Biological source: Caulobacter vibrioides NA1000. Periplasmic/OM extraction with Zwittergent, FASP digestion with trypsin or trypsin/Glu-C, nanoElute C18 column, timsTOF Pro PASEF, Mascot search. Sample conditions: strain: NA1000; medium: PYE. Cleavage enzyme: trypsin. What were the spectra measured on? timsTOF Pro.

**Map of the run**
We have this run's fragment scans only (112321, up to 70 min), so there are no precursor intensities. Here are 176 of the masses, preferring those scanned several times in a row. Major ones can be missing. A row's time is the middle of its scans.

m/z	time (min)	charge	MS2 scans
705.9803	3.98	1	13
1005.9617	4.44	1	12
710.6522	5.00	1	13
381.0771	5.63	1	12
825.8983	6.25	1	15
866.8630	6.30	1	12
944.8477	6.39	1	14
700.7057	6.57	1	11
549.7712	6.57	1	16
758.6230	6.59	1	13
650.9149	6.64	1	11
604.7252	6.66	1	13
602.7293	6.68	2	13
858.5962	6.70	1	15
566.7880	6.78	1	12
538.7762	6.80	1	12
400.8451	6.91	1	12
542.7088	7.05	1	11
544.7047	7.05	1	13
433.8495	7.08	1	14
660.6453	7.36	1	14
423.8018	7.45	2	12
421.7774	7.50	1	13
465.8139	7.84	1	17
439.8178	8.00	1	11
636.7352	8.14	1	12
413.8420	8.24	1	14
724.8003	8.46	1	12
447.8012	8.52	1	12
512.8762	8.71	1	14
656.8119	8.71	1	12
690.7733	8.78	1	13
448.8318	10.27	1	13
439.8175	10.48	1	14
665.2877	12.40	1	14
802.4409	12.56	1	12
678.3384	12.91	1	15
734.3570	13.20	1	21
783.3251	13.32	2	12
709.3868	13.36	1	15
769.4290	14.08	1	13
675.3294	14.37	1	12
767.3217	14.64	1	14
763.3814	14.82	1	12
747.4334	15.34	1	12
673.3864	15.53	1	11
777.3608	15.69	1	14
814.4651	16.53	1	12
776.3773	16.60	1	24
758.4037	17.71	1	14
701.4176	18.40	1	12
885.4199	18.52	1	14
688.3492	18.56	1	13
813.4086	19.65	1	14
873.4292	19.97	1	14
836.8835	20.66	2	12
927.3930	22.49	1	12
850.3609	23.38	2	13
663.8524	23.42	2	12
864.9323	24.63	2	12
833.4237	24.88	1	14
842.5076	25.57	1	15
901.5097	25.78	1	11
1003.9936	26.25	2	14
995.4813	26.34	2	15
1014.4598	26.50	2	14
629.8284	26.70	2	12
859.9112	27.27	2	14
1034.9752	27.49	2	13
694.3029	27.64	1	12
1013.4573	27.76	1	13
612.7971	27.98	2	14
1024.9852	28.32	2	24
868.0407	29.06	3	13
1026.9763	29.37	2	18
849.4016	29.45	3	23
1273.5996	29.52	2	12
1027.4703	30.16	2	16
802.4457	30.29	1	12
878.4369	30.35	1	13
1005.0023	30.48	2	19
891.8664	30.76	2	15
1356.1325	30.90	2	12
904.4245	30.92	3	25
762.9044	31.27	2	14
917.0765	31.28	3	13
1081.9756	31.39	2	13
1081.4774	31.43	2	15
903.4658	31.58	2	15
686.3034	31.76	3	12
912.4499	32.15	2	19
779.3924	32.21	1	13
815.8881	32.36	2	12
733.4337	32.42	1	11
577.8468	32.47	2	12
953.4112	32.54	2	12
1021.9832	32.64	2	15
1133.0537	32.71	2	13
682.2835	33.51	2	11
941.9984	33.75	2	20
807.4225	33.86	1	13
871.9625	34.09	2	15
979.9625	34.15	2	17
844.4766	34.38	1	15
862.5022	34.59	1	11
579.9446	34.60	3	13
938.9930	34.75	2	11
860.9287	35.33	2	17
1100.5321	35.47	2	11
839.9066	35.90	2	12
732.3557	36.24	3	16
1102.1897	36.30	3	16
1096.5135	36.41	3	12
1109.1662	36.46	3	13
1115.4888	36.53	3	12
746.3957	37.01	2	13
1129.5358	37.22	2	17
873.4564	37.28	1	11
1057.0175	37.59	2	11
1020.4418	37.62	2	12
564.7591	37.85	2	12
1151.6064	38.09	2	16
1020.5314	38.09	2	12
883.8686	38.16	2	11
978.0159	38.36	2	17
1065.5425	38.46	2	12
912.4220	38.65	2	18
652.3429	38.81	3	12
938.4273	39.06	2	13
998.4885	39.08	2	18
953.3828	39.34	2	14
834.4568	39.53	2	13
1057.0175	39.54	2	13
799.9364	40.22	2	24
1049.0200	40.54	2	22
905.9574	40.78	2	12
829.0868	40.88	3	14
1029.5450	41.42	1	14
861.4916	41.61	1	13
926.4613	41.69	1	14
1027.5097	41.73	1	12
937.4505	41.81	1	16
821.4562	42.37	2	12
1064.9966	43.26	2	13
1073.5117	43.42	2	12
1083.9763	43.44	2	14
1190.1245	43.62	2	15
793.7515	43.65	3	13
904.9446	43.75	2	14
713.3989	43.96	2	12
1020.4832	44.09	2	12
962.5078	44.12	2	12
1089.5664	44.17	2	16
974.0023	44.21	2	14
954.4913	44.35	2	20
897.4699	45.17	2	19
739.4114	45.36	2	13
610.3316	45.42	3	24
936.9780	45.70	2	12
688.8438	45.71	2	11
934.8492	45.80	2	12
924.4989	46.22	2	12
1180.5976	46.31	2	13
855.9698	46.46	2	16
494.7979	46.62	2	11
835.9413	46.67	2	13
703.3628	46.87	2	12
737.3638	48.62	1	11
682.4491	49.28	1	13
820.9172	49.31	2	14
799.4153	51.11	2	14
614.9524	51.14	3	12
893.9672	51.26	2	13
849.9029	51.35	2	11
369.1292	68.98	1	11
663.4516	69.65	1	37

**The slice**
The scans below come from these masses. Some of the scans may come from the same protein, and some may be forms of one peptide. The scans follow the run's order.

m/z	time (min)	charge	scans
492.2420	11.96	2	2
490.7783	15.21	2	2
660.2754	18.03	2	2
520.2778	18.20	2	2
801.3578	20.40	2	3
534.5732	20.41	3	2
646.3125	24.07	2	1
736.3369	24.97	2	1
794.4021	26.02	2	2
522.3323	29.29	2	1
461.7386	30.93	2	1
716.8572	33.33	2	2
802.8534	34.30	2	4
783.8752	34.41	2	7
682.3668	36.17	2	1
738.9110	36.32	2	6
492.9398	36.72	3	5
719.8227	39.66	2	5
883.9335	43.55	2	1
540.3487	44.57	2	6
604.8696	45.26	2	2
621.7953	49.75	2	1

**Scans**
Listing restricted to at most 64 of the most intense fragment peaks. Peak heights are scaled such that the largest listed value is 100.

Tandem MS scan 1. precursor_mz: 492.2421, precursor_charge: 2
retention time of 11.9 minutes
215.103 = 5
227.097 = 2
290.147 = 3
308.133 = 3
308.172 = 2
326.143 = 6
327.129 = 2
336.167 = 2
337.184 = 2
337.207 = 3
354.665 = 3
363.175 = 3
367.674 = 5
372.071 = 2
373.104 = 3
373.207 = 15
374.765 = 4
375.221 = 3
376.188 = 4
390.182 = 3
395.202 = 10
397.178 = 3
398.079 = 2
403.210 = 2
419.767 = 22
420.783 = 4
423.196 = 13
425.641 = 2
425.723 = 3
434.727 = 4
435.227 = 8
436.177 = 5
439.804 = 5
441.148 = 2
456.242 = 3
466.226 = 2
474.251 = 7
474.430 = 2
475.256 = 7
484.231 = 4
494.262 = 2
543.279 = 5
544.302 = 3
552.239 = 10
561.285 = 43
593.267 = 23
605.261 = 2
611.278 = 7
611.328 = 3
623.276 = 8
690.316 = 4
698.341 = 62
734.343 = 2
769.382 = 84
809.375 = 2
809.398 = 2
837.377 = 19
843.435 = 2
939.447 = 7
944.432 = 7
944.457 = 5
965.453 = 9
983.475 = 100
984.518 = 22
Match: DVAHSTPEK (99%)
Fragment annotation:
- 373.207: y3 +PEK
- 474.251: y4 +T
- 561.285: y5 +S
- 698.341: y6 +H
- 769.382: y7 +A
- 434.727: y8²⁺ +V
- 215.103: b2 +DV
- 423.196: b4 +AH
- 611.278: b6 +ST
- 354.665: b7²⁺ +P
- 837.377: b8 +E
- 456.242: y4-H2O
- 543.279: y5-H2O
- 376.188: y7-H2O²⁺
- 425.723: y8-H2O²⁺
- 593.267: b6-H2O
- 690.316: b7-H2O
- 395.202: a4
- 809.375: a8
- 983.475: parent
- 308.133: internal HST-H2O
- 308.172: internal VAH
- 326.143: internal HST
- 397.178: internal AHST

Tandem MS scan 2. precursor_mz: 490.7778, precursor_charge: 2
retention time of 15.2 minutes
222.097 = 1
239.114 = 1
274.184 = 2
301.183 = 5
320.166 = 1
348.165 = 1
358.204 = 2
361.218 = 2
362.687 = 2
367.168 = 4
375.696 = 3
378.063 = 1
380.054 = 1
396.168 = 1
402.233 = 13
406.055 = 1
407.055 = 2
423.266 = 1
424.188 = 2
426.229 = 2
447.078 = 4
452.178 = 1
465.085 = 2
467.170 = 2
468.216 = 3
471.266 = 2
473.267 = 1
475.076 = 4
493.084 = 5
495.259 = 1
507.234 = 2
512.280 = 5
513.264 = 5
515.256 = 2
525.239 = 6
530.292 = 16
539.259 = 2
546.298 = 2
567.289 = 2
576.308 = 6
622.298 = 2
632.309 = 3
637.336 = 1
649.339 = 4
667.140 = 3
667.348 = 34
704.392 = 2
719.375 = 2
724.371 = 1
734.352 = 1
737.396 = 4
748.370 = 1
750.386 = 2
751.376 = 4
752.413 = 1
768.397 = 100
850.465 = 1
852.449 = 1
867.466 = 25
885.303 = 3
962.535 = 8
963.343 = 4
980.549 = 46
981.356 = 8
Match: LVTHQTGPK (99%)
Fragment annotation:
- 301.183: y3 +GPK
- 402.233: y4 +T
- 530.292: y5 +Q
- 667.348: y6 +H
- 768.397: y7 +T
- 867.466: y8 +V
- 737.396: b7
- 512.280: y5-H2O
- 513.264: y5-NH3
- 649.339: y6-H2O
- 750.386: y7-H2O
- 751.376: y7-NH3
- 375.696: y7-H2O²⁺
- 719.375: b7-H2O
- 980.549: parent
- 239.114: internal TH
- 468.216: internal THQT

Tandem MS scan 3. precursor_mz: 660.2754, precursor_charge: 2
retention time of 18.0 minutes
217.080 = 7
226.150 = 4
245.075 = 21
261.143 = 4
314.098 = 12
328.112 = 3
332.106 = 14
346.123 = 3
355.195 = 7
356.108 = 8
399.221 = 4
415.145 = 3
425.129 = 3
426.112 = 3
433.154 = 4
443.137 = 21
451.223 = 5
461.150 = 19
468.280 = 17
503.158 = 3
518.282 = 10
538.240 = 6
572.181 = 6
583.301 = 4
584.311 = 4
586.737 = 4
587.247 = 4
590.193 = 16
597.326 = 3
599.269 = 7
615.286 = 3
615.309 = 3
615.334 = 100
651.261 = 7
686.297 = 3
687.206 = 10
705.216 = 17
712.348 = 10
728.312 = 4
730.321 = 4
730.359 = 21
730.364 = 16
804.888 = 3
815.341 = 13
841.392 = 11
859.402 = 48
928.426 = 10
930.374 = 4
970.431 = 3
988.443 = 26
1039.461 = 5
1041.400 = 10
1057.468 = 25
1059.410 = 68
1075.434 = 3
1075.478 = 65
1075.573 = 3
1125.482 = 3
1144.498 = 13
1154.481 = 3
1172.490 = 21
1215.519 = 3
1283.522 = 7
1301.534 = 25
Match: DESEEDPKEIE (99%)
Fragment annotation:
- 261.143: y2 +IE
- 518.282: y4 +KE
- 615.334: y5 +P
- 730.364: y6 +D
- 859.402: y7 +E
- 988.443: y8 +E
- 1075.478: y9 +S
- 538.240: y9²⁺
- 245.075: b2 +DE
- 332.106: b3 +S
- 461.150: b4 +E
- 590.193: b5 +E
- 705.216: b6 +D
- 930.374: b8 +PK
- 1059.410: b9 +E
- 1172.490: b10 +I
- 597.326: y5-H2O
- 712.348: y6-H2O
- 841.392: y7-H2O
- 970.431: y8-H2O
- 1057.468: y9-H2O
- 314.098: b3-H2O
- 443.137: b4-H2O
- 572.181: b5-H2O
- 687.206: b6-H2O
- 1041.400: b9-H2O
- 1154.481: b10-H2O
- 217.080: a2
- 433.154: a4
- 1144.498: a10
- 651.261: parent-H2O²⁺
- 328.112: internal ESE-H2O
- 346.123: internal ESE
- 355.195: internal PKE
- 468.280: internal PKEI

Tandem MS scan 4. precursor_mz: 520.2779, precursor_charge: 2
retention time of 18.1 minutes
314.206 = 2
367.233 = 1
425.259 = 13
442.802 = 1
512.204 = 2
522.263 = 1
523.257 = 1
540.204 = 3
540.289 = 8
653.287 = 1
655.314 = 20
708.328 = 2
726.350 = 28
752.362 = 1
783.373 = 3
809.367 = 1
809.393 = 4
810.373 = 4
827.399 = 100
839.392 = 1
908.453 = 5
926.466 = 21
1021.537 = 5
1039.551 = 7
Match: IVTADDHLR (99%)
Fragment annotation:
- 425.259: y3 +HLR
- 540.289: y4 +D
- 655.314: y5 +D
- 726.350: y6 +A
- 827.399: y7 +T
- 926.466: y8 +V
- 314.206: b3 +IVT
- 752.362: b7
- 523.257: y4-NH3
- 809.393: y7-H2O
- 810.373: y7-NH3
- 908.453: y8-H2O
- 367.233: b4-H2O
- 1039.551: parent

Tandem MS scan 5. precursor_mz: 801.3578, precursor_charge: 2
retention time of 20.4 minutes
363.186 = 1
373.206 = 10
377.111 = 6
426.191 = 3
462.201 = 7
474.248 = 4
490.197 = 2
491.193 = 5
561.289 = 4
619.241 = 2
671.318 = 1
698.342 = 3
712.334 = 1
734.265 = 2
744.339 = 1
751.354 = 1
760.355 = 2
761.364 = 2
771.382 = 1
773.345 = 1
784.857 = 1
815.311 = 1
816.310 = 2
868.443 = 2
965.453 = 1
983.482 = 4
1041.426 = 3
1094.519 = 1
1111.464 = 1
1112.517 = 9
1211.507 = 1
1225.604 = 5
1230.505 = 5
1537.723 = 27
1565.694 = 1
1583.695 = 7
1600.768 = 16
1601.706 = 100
Relative to scan 1, the neutral mass is about 618.23 Da heavier. Recurring here: scan 1's y3, y4, y5 and y6. Moved by the same mass: scan 1's b4 to 1041.426 (b10 here).
Match: GGM(ox)DIEDVAHSTPEK (99%)
Fragment annotation:
- 373.206: y3 +PEK
- 474.248: y4 +T
- 561.289: y5 +S
- 698.342: y6 +H
- 868.443: y8 +VA
- 983.482: y9 +D
- 1112.517: y10 +E
- 1225.604: y11 +I
- 744.339: y13²⁺ +M(ox)D
- 377.111: b4
- 490.197: b5 +I
- 619.241: b6 +E
- 734.265: b7 +D
- 1041.426: b10 +VAH
- 965.453: y9-H2O
- 1094.519: y10-H2O
- 712.334: y13-CH4SO²⁺
- 815.311: b8-H2O
- 1211.507: b12-H2O
- 462.201: a5
- 1601.706: parent

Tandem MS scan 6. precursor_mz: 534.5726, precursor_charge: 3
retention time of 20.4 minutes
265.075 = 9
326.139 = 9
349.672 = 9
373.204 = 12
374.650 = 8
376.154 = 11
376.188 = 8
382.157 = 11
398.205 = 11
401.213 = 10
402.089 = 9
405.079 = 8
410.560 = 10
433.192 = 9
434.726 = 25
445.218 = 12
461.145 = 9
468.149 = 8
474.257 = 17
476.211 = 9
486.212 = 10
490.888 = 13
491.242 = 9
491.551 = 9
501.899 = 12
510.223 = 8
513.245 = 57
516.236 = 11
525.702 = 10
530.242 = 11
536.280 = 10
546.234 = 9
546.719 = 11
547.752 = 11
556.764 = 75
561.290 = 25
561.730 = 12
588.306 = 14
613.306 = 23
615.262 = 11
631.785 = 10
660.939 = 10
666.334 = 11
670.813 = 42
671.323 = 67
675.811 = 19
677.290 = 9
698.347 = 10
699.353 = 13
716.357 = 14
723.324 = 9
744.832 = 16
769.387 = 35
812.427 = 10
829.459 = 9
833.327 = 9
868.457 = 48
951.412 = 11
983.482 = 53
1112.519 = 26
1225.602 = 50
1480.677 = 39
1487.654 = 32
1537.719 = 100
The same neutral mass as scan 5, in a different charge state and at about the same time. Shared peaks include that scan's y3, y4, y5, y6, y8, y9, y10 and y11.
Match: GGM(ox)DIEDVAHSTPEK (99%)
Fragment annotation:
- 373.204: y3 +PEK
- 474.257: y4 +T
- 561.290: y5 +S
- 698.347: y6 +H
- 349.672: y6²⁺
- 769.387: y7 +A
- 868.457: y8 +V
- 434.726: y8²⁺
- 983.482: y9 +D
- 1112.519: y10 +E
- 556.764: y10²⁺
- 1225.602: y11 +I
- 613.306: y11²⁺
- 670.813: y12²⁺ +D
- 1487.654: y13 +M(ox)
- 833.327: b8
- 615.262: b12²⁺
- 376.188: y7-H2O²⁺
- 547.752: y10-H2O²⁺
- 513.245: parent-CH4SO³⁺
- 376.154: internal M(ox)DI

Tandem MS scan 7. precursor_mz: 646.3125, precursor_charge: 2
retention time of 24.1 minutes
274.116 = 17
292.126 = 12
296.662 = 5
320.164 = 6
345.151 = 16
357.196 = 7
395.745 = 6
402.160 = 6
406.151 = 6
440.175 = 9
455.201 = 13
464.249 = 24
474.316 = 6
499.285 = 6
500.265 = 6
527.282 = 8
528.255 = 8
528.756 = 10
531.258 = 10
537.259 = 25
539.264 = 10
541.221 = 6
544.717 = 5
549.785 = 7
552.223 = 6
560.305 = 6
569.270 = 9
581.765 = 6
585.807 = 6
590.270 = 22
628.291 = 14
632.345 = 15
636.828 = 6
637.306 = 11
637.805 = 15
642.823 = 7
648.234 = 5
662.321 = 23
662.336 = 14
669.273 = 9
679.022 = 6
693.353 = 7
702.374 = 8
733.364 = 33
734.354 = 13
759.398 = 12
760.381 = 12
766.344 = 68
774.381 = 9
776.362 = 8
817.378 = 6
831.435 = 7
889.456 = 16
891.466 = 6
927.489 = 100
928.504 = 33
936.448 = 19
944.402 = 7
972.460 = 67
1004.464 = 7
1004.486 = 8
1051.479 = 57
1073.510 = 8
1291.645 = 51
Match: AFTPDEAAAAAEK (55%); else other (45%)
Fragment annotation:
- 560.305: y6
- 760.381: y8 +EA
- 972.460: y10 +PD
- 1073.510: y11 +T
- 537.259: y11²⁺
- 320.164: b3 +AFT
- 528.255: y11-H2O²⁺
- 637.306: parent-H2O²⁺
- 637.805: parent-NH3²⁺
- 528.756: y11-H2O²⁺ isotope

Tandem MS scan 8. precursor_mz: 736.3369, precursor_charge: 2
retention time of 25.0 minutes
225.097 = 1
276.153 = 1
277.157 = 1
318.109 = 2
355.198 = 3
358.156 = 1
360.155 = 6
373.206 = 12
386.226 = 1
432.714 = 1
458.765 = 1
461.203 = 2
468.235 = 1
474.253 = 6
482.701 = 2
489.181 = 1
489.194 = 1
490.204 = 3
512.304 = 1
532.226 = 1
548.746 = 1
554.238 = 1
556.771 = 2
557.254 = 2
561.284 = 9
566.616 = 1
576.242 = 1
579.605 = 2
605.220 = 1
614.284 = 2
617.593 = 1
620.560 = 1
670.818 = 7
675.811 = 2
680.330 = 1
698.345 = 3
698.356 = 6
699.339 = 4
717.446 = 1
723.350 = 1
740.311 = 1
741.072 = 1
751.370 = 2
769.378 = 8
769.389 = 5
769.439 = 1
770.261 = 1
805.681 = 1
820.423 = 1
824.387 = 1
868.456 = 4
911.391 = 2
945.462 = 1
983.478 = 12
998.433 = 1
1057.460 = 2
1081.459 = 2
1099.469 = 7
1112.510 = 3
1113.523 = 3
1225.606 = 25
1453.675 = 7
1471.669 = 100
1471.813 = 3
Relative to scan 1, the neutral mass is about 488.19 Da heavier. Shared peaks include scan 1's y3, y4, y5, y6 and y7. Moved by the same mass: that scan's b4 to 911.391 (b8 here), b6 to 1099.469 (b10 here).
Match: MDIEDVAHSTPEK (99%)
Fragment annotation:
- 276.153: y2 +EK
- 373.206: y3 +P
- 474.253: y4 +T
- 561.284: y5 +S
- 698.345: y6 +H
- 769.389: y7 +A
- 868.456: y8 +V
- 983.478: y9 +D
- 1112.510: y10 +E
- 556.771: y10²⁺
- 1225.606: y11 +I
- 670.818: y12²⁺ +D
- 360.155: b3 +MDI
- 489.194: b4 +E
- 911.391: b8
- 998.433: b9 +S
- 1099.469: b10 +T
- 355.198: y3-H2O
- 680.330: y6-H2O
- 751.370: y7-H2O
- 1081.459: b10-H2O
- 461.203: a4
- 1471.669: parent
- 1113.523: y10 isotope

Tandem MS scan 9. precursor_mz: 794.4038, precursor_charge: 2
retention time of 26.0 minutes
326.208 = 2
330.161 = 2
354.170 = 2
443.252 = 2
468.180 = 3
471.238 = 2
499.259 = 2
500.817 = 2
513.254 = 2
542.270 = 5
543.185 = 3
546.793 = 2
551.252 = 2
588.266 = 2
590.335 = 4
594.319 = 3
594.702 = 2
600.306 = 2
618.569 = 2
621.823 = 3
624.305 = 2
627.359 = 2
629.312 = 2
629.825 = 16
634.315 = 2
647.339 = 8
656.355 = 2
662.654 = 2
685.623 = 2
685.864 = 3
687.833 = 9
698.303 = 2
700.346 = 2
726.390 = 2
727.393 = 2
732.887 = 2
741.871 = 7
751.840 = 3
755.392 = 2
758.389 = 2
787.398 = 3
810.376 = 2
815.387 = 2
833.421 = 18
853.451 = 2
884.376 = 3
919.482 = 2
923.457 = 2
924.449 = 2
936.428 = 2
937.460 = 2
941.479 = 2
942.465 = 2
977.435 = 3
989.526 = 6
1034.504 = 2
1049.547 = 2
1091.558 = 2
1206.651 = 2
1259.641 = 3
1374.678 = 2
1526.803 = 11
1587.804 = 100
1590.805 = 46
Match: TIDPATGVWPTHHR (55%); else other (45%)
Fragment annotation:
- 647.339: y5
- 833.421: y6 +W
- 989.526: y8 +GV
- 629.825: y11²⁺ +PAT
- 330.161: b3 +TID
- 755.392: b8
- 941.479: b9 +W
- 923.457: b9-H2O
- 1587.804: parent

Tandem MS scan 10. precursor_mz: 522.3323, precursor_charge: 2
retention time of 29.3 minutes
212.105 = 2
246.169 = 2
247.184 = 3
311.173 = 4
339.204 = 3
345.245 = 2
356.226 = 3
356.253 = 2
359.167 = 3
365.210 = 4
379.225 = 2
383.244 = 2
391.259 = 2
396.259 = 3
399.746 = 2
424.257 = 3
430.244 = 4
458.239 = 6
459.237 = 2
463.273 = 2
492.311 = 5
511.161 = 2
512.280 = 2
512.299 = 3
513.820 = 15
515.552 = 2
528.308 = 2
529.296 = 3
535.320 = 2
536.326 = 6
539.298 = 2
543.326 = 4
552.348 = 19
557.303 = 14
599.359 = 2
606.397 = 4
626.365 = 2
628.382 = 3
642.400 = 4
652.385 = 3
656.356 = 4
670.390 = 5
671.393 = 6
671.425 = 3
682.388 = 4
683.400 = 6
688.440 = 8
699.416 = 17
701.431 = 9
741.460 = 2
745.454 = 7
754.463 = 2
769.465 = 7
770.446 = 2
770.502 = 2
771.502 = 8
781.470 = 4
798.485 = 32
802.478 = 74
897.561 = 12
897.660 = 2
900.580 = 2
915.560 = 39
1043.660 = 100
Match: KLGGPVFVVK (99%)
Fragment annotation:
- 345.245: y3 +VVK
- 492.311: y4 +F
- 688.440: y6 +PV
- 745.454: y7 +G
- 802.478: y8 +G
- 915.560: y9 +L
- 356.226: b4
- 552.348: b6 +PV
- 699.416: b7 +F
- 798.485: b8 +V
- 399.746: b8²⁺
- 897.561: b9 +V
- 339.204: b4-NH3
- 535.320: b6-NH3
- 682.388: b7-NH3
- 781.470: b8-NH3
- 671.425: a7
- 513.820: parent-NH3²⁺
- 1043.660: parent

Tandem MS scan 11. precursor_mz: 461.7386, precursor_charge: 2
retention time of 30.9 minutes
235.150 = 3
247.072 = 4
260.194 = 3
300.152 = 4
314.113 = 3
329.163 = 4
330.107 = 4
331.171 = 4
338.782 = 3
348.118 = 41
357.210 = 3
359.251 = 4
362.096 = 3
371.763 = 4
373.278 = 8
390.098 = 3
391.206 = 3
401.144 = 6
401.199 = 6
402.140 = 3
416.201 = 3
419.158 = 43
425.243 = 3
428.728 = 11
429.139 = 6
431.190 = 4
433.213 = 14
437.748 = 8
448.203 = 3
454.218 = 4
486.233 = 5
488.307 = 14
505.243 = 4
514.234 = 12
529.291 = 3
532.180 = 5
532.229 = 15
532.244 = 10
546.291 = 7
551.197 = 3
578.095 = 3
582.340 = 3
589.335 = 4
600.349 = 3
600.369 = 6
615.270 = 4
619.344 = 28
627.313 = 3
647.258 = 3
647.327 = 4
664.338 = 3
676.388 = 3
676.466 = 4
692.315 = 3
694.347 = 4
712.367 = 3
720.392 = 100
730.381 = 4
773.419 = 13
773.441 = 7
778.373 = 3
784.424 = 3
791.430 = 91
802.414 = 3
Match: MATMDIIK (99%)
Fragment annotation:
- 260.194: y2 +IK
- 373.278: y3 +I
- 488.307: y4 +D
- 619.344: y5 +M
- 720.392: y6 +T
- 791.430: y7 +A
- 773.419: y7-H2O
- 532.180: b5-H2O
- 247.072: internal MD
- 330.107: internal TMD-H2O
- 348.118: internal TMD
- 419.158: internal ATMD

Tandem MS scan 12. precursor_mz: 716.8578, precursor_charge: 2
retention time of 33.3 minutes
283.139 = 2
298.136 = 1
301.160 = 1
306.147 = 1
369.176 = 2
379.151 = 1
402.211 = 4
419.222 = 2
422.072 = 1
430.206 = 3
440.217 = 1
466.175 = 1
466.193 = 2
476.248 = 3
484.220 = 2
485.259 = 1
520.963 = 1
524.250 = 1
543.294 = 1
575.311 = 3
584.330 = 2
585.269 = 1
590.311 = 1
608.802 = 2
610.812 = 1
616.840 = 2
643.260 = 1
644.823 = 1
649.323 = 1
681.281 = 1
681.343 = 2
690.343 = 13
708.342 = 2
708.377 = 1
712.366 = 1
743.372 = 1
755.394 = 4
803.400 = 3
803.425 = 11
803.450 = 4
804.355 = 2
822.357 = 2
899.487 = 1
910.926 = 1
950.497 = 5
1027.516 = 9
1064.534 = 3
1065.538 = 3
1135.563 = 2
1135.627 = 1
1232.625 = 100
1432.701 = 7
Match: AEPANFLDVGGGASK (99%)
Fragment annotation:
- 419.222: y5
- 476.248: y6 +G
- 575.311: y7 +V
- 690.343: y8 +D
- 803.425: y9 +L
- 402.211: y9²⁺
- 950.497: y10 +F
- 1064.534: y11 +N
- 1135.563: y12 +A
- 1232.625: y13 +P
- 681.343: y14²⁺ +E
- 298.136: b3 +AEP
- 369.176: b4 +A
- 743.372: b7 +NFL
- 524.250: y11-NH3²⁺
- 466.193: b5-NH3
- 708.342: parent-NH3²⁺
- 1432.701: parent
- 283.139: internal PAN
- 430.206: internal PANF
- 543.294: internal PANFL
- 1065.538: y11 isotope

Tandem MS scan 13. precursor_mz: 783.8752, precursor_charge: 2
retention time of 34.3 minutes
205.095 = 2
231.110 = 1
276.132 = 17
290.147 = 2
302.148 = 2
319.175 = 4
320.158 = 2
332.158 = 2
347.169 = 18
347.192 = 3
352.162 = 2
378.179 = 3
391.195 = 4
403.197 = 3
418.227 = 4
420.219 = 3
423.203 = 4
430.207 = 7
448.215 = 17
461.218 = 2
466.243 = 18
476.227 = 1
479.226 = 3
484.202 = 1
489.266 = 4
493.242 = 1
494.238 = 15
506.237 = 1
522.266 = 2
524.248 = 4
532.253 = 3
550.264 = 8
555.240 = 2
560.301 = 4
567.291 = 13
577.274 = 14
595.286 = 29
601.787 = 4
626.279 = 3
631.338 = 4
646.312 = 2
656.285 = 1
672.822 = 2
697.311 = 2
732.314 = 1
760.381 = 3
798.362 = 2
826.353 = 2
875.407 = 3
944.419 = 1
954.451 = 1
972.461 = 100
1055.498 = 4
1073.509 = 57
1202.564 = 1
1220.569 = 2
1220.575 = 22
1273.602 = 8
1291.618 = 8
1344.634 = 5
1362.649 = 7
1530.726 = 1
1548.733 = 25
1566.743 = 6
Match: GFAAFTPDEAAAAAEK (99%)
Fragment annotation:
- 347.192: y3 +AEK
- 418.227: y4 +A
- 489.266: y5 +A
- 560.301: y6 +A
- 631.338: y7 +A
- 760.381: y8 +E
- 875.407: y9 +D
- 972.461: y10 +P
- 1073.509: y11 +T
- 1220.575: y12 +F
- 646.312: y13²⁺ +A
- 1362.649: y14 +A
- 205.095: b2 +GF
- 276.132: b3 +A
- 347.169: b4 +A
- 494.238: b5 +F
- 595.286: b6 +T
- 1220.569: b13
- 954.451: y10-H2O
- 1055.498: y11-H2O
- 601.787: y12-H2O²⁺
- 1344.634: y14-H2O
- 672.822: y14-H2O²⁺
- 476.227: b5-H2O
- 577.274: b6-H2O
- 319.175: a4
- 466.243: a5
- 567.291: a6
- 1566.743: parent
- 290.147: internal FAA
- 302.148: internal AFT-H2O
- 320.158: internal AFT
- 391.195: internal AAFT
- 484.202: internal PDEAA
- 555.240: internal PDEAAA

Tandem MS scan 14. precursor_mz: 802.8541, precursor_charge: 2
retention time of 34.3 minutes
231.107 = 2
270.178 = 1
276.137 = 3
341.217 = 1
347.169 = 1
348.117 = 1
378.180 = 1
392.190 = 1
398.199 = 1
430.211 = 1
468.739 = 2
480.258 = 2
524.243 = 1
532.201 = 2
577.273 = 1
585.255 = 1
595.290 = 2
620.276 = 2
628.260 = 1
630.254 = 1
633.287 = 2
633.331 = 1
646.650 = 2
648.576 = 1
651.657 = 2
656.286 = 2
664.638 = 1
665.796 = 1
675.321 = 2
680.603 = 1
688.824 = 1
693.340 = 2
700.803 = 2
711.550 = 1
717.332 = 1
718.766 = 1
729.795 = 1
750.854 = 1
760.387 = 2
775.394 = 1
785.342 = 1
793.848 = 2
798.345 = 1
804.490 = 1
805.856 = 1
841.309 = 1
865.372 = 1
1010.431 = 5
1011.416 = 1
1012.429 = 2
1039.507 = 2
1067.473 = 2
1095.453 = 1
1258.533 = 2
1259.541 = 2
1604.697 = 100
Match: GFAAFTPDEAAAAAEK, carrying a potassium ion in place of a proton (+37.956 Da) at an undetermined site (40%); else other (60%)
Fragment annotation:
- 760.387: y8
- 1010.431: y10 +PD(k)
- 700.803: y14²⁺
- 276.137: b3 +GFA
- 347.169: b4 +A
- 595.290: b6 +FT
- 1258.533: b13
- 656.286: y13-H2O²⁺
- 577.273: b6-H2O
- 793.848: parent-H2O²⁺
- 1259.541: b13 isotope

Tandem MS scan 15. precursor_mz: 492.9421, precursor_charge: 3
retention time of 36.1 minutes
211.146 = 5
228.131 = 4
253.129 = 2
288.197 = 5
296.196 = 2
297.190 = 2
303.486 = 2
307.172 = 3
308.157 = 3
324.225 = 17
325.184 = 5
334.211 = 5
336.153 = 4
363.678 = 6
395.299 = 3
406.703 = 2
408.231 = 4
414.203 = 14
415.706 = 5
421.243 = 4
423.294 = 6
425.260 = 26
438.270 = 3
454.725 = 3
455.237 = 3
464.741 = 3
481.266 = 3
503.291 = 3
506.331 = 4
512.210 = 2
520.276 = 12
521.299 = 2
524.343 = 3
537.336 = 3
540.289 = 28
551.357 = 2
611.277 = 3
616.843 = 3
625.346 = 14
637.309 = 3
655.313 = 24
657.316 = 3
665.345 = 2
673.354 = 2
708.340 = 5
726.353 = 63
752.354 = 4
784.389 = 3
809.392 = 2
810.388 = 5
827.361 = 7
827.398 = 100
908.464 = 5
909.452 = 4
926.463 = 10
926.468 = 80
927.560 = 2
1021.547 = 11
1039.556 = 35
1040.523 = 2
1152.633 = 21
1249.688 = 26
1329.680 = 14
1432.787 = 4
Relative to scan 4, this peptide measures about 437.26 Da heavier. Shared peaks include that scan's y3, y4, y5, y6, y7 and y8.
Match: INPLIVTADDHLR (99%)
Fragment annotation:
- 425.260: y3 +HLR
- 540.289: y4 +D
- 655.313: y5 +D
- 726.353: y6 +A
- 363.678: y6²⁺
- 827.398: y7 +T
- 414.203: y7²⁺
- 926.468: y8 +V
- 1039.556: y9 +I
- 520.276: y9²⁺
- 1152.633: y10 +L
- 1249.688: y11 +P
- 625.346: y11²⁺
- 228.131: b2 +IN
- 325.184: b3 +P
- 438.270: b4 +L
- 551.357: b5 +I
- 408.231: y3-NH3
- 637.309: y5-H2O
- 708.340: y6-H2O
- 809.392: y7-H2O
- 908.464: y8-H2O
- 909.452: y8-NH3
- 454.725: y8-H2O²⁺
- 1021.547: y9-H2O
- 616.843: y11-NH3²⁺
- 673.354: y12-H2O²⁺
- 307.172: b3-H2O
- 308.157: b3-NH3
- 421.243: b4-NH3
- 297.190: a3
- 324.225: internal PLI
- 423.294: internal PLIV
- 524.343: internal PLIVT

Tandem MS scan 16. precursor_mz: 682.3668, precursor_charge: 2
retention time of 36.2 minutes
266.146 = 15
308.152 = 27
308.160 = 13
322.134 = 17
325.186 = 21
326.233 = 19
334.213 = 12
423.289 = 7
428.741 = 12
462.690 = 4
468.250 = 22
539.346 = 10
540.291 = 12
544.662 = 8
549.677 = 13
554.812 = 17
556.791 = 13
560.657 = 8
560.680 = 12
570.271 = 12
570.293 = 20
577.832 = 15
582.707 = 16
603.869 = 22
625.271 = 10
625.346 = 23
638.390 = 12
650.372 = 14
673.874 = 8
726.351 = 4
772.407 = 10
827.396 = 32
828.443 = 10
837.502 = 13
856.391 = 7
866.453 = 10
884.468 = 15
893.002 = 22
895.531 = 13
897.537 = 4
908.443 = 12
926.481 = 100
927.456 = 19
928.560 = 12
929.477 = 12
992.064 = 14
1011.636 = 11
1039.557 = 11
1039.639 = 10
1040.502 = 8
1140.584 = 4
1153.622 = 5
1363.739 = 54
Against scan 15, the neutral mass is about 113.09 Da lighter. Shared peaks include that scan's y4, y6, y7, y8, y9 and y11²⁺. Shifted by that mass: that scan's b4 to 325.186 (b3 here).
Match: NPLIVTADDHLR (99%)
Fragment annotation:
- 540.291: y4
- 726.351: y6 +AD
- 827.396: y7 +T
- 926.481: y8 +V
- 1039.557: y9 +I
- 625.346: y11²⁺ +PL
- 325.186: b3 +NPL
- 638.390: b6 +IVT
- 908.443: y8-H2O
- 308.160: b3-NH3
- 1363.739: parent

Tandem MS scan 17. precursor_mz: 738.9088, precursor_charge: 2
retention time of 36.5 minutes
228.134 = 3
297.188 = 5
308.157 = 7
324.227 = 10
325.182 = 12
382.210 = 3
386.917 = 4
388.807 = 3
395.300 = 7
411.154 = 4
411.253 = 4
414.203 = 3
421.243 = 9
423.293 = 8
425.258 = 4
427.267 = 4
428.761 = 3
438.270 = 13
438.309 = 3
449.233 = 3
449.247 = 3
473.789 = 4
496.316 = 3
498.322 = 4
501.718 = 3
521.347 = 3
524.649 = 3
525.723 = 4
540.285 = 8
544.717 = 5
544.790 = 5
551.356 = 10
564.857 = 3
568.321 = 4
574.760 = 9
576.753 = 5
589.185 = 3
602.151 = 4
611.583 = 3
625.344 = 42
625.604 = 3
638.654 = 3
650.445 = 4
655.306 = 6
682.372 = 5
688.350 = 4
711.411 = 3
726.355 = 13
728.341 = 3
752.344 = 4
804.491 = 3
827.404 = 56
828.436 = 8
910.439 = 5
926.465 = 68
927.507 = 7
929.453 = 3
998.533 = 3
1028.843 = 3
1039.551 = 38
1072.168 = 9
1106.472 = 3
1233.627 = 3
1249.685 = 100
The same neutral mass as scan 15, in a different charge state and at about the same time. Recurring here: scan 15's y5, y6, y7, y7²⁺, y8, y9, y11 and y11²⁺.
Match: INPLIVTADDHLR (99%)
Fragment annotation:
- 425.258: y3 +HLR
- 540.285: y4 +D
- 655.306: y5 +D
- 726.355: y6 +A
- 827.404: y7 +T
- 414.203: y7²⁺
- 926.465: y8 +V
- 1039.551: y9 +I
- 1249.685: y11 +PL
- 625.344: y11²⁺
- 682.372: y12²⁺ +N
- 228.134: b2 +IN
- 325.182: b3 +P
- 438.270: b4 +L
- 551.356: b5 +I
- 308.157: b3-NH3
- 421.243: b4-NH3
- 804.491: b8-H2O
- 297.188: a3
- 324.227: internal PLI
- 423.293: internal PLIV

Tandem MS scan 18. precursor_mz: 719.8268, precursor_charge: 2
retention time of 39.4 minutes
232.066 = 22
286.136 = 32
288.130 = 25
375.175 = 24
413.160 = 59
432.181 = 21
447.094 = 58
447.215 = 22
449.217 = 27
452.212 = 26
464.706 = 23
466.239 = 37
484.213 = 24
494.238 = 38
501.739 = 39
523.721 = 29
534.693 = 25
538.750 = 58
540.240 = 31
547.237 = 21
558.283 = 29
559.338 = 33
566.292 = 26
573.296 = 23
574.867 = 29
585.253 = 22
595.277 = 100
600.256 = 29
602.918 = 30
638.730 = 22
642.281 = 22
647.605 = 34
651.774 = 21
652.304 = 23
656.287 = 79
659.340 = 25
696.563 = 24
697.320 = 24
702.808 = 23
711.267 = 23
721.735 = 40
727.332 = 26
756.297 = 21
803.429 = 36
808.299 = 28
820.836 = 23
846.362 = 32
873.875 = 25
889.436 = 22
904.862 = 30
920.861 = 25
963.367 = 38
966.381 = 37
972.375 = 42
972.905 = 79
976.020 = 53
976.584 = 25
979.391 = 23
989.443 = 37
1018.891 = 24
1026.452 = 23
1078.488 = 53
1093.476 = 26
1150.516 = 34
Match: GFAAFTPDEAAAAAE (50%); else other (50%)
Fragment annotation:
- 494.238: b5
- 595.277: b6 +T
- 1078.488: b11
- 989.443: b10-H2O

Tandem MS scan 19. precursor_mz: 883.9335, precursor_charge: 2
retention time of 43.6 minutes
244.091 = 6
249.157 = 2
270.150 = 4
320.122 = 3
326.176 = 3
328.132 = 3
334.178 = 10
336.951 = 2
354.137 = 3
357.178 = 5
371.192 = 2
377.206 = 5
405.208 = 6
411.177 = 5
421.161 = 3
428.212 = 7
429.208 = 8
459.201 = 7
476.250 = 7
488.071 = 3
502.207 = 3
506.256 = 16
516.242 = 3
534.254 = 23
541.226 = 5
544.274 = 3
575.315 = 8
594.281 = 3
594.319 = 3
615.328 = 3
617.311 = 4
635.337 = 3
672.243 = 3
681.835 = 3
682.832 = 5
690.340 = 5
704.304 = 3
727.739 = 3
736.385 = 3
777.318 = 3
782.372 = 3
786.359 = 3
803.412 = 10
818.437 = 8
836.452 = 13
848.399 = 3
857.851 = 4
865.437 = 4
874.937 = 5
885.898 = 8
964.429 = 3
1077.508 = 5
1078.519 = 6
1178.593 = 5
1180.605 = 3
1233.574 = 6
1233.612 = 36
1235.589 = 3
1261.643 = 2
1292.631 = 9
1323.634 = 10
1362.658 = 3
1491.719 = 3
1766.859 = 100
Relative to scan 12, this peptide measures about 334.15 Da heavier. Shared peaks include that scan's y6, y7, y8 and y9. Shifted by that mass: that scan's b7 to 1077.508 (b10 here).
Match: LYGAEPAN(deam)FLDVGGGASK (85%); else other (15%)
Fragment annotation:
- 476.250: y6
- 575.315: y7 +V
- 690.340: y8 +D
- 803.412: y9 +L
- 1233.612: y13
- 617.311: y13²⁺
- 1362.658: y14 +E
- 681.835: y14²⁺
- 334.178: b3 +LYG
- 405.208: b4 +A
- 534.254: b5 +E
- 964.429: b9
- 1077.508: b10 +L
- 516.242: b5-H2O
- 249.157: a2
- 874.937: parent-H2O²⁺
- 1766.859: parent
- 544.274: internal PAN(deam)FL
- 1078.519: b10 isotope

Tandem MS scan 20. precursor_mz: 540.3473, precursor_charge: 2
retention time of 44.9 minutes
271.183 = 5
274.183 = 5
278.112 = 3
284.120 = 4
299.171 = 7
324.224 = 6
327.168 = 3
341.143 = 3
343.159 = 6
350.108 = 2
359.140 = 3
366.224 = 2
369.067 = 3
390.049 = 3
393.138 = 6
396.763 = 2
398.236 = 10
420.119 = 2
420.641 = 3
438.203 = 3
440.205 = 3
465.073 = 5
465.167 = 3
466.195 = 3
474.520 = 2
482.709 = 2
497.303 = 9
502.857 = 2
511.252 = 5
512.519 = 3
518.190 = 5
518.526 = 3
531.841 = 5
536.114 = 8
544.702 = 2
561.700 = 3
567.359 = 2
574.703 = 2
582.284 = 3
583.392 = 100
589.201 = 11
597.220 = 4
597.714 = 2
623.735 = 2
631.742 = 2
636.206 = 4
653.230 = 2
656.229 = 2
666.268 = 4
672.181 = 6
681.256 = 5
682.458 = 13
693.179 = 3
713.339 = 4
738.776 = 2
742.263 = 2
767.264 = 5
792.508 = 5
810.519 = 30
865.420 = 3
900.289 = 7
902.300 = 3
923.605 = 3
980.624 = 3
Match: VGLQVPLVVR (99%)
Fragment annotation:
- 274.183: y2 +VR
- 583.392: y5 +PLV
- 682.458: y6 +V
- 810.519: y7 +Q
- 923.605: y8 +L
- 980.624: y9 +G
- 398.236: b4
- 497.303: b5 +V
- 531.841: parent-NH3²⁺
- 299.171: internal GLQ

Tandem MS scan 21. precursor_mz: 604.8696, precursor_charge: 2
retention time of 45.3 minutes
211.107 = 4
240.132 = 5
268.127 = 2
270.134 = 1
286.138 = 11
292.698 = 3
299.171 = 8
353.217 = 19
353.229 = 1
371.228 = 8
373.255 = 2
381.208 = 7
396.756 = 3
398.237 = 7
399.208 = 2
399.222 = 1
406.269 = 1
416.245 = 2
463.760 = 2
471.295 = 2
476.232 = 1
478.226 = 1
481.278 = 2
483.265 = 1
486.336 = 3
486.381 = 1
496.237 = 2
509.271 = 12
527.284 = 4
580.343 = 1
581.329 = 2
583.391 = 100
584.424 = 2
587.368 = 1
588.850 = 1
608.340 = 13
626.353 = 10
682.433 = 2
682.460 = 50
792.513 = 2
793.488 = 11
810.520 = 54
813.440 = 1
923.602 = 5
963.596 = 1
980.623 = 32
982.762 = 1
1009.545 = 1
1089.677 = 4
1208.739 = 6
Compared with scan 20, this peptide measures about 129.04 Da heavier. The peaks in common include that scan's y5, y6, y7, y8 and y9. Moved by the same mass: scan 20's b4 to 527.284 (b5 here), b5 to 626.353 (b6 here).
Match: EVGLQVPLVVR (99%)
Fragment annotation:
- 373.255: y3 +VVR
- 486.336: y4 +L
- 583.391: y5 +P
- 682.460: y6 +V
- 810.520: y7 +Q
- 923.602: y8 +L
- 980.623: y9 +G
- 286.138: b3 +EVG
- 399.222: b4 +L
- 527.284: b5 +Q
- 626.353: b6 +V
- 793.488: y7-NH3
- 963.596: y9-NH3
- 211.107: b2-H2O
- 268.127: b3-H2O
- 381.208: b4-H2O
- 509.271: b5-H2O
- 608.340: b6-H2O
- 371.228: a4
- 1208.739: parent
- 299.171: internal GLQ
- 398.237: internal VGLQ

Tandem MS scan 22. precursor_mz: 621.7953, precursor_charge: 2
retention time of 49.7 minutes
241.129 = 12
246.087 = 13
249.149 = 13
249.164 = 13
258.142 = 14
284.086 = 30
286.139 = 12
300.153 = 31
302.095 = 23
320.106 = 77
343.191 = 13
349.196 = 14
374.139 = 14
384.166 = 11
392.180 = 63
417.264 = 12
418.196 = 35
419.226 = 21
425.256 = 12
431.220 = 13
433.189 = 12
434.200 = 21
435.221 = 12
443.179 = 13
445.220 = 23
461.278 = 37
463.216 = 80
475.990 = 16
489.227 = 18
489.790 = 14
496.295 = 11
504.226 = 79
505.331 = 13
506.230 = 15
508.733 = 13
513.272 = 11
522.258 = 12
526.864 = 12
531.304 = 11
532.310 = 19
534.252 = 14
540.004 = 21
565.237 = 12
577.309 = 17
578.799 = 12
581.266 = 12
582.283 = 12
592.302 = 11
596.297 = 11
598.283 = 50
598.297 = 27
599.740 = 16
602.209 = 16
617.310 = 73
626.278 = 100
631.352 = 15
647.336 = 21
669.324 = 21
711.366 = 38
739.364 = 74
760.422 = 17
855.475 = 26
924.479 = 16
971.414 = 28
Match: YDLAYIALDGE (99%)
Fragment annotation:
- 320.106: y3 +DGE
- 433.189: y4 +L
- 504.226: y5 +A
- 617.310: y6 +I
- 392.180: b3 +YDL
- 463.216: b4 +A
- 626.278: b5 +Y
- 739.364: b6 +I
- 302.095: y3-H2O
- 435.221: a4
- 598.283: a5
- 711.366: a6
- 286.139: internal LDG
- 300.153: internal DLA
- 419.226: internal AYIA

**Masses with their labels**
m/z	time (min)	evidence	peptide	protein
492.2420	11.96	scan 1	DVAHSTPEK	sucC
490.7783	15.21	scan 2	LVTHQTGPK	sucC
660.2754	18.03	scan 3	DESEEDPKEIE	sucC
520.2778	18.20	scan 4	IVTADDHLR	sucC
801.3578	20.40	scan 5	GGM(ox)DIEDVAHSTPEK	sucC
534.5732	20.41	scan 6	GGM(ox)DIEDVAHSTPEK	sucC
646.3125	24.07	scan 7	AFTPDEAAAAAEK (uncertain)	sucC, if the peptide is right
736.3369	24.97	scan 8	MDIEDVAHSTPEK	sucC
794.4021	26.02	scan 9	TIDPATGVWPTHHR (uncertain)	sucC, if the peptide is right
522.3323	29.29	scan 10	KLGGPVFVVK	sucC
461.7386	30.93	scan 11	MATMDIIK	sucC
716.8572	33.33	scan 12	AEPANFLDVGGGASK	sucC
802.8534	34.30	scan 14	GFAAFTPDEAAAAAEK and a potassium ion in place of a proton (+37.956 Da), position not fixed by the fragments (only a guess)	sucC, if the peptide is right
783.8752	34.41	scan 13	GFAAFTPDEAAAAAEK	sucC
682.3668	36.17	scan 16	NPLIVTADDHLR	sucC
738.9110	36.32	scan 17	INPLIVTADDHLR	sucC
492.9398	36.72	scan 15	INPLIVTADDHLR	sucC
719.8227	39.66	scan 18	GFAAFTPDEAAAAAE (only a guess)	sucC, if the peptide is right
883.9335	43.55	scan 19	LYGAEPAN(deam)FLDVGGGASK	sucC
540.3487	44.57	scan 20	VGLQVPLVVR	sucC
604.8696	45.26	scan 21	EVGLQVPLVVR	sucC
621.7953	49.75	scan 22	YDLAYIALDGE	sucC

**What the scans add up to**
- Scans 1, 2, 3, 4, 5, 6, 8, 10, 11, 12, 13, 15, 16, 17, 19, 20, 21 and 22: 16 peptides of Succinate--CoA ligase [ADP-forming] subunit beta (sucC, B8GYZ1). These scans cover residues 22-46, 91-99, 139-153, 208-220, 244-254, 258-268, 280-305 and 348-358 of its 399 residues. Scans 7, 9, 14 and 18 may belong here too.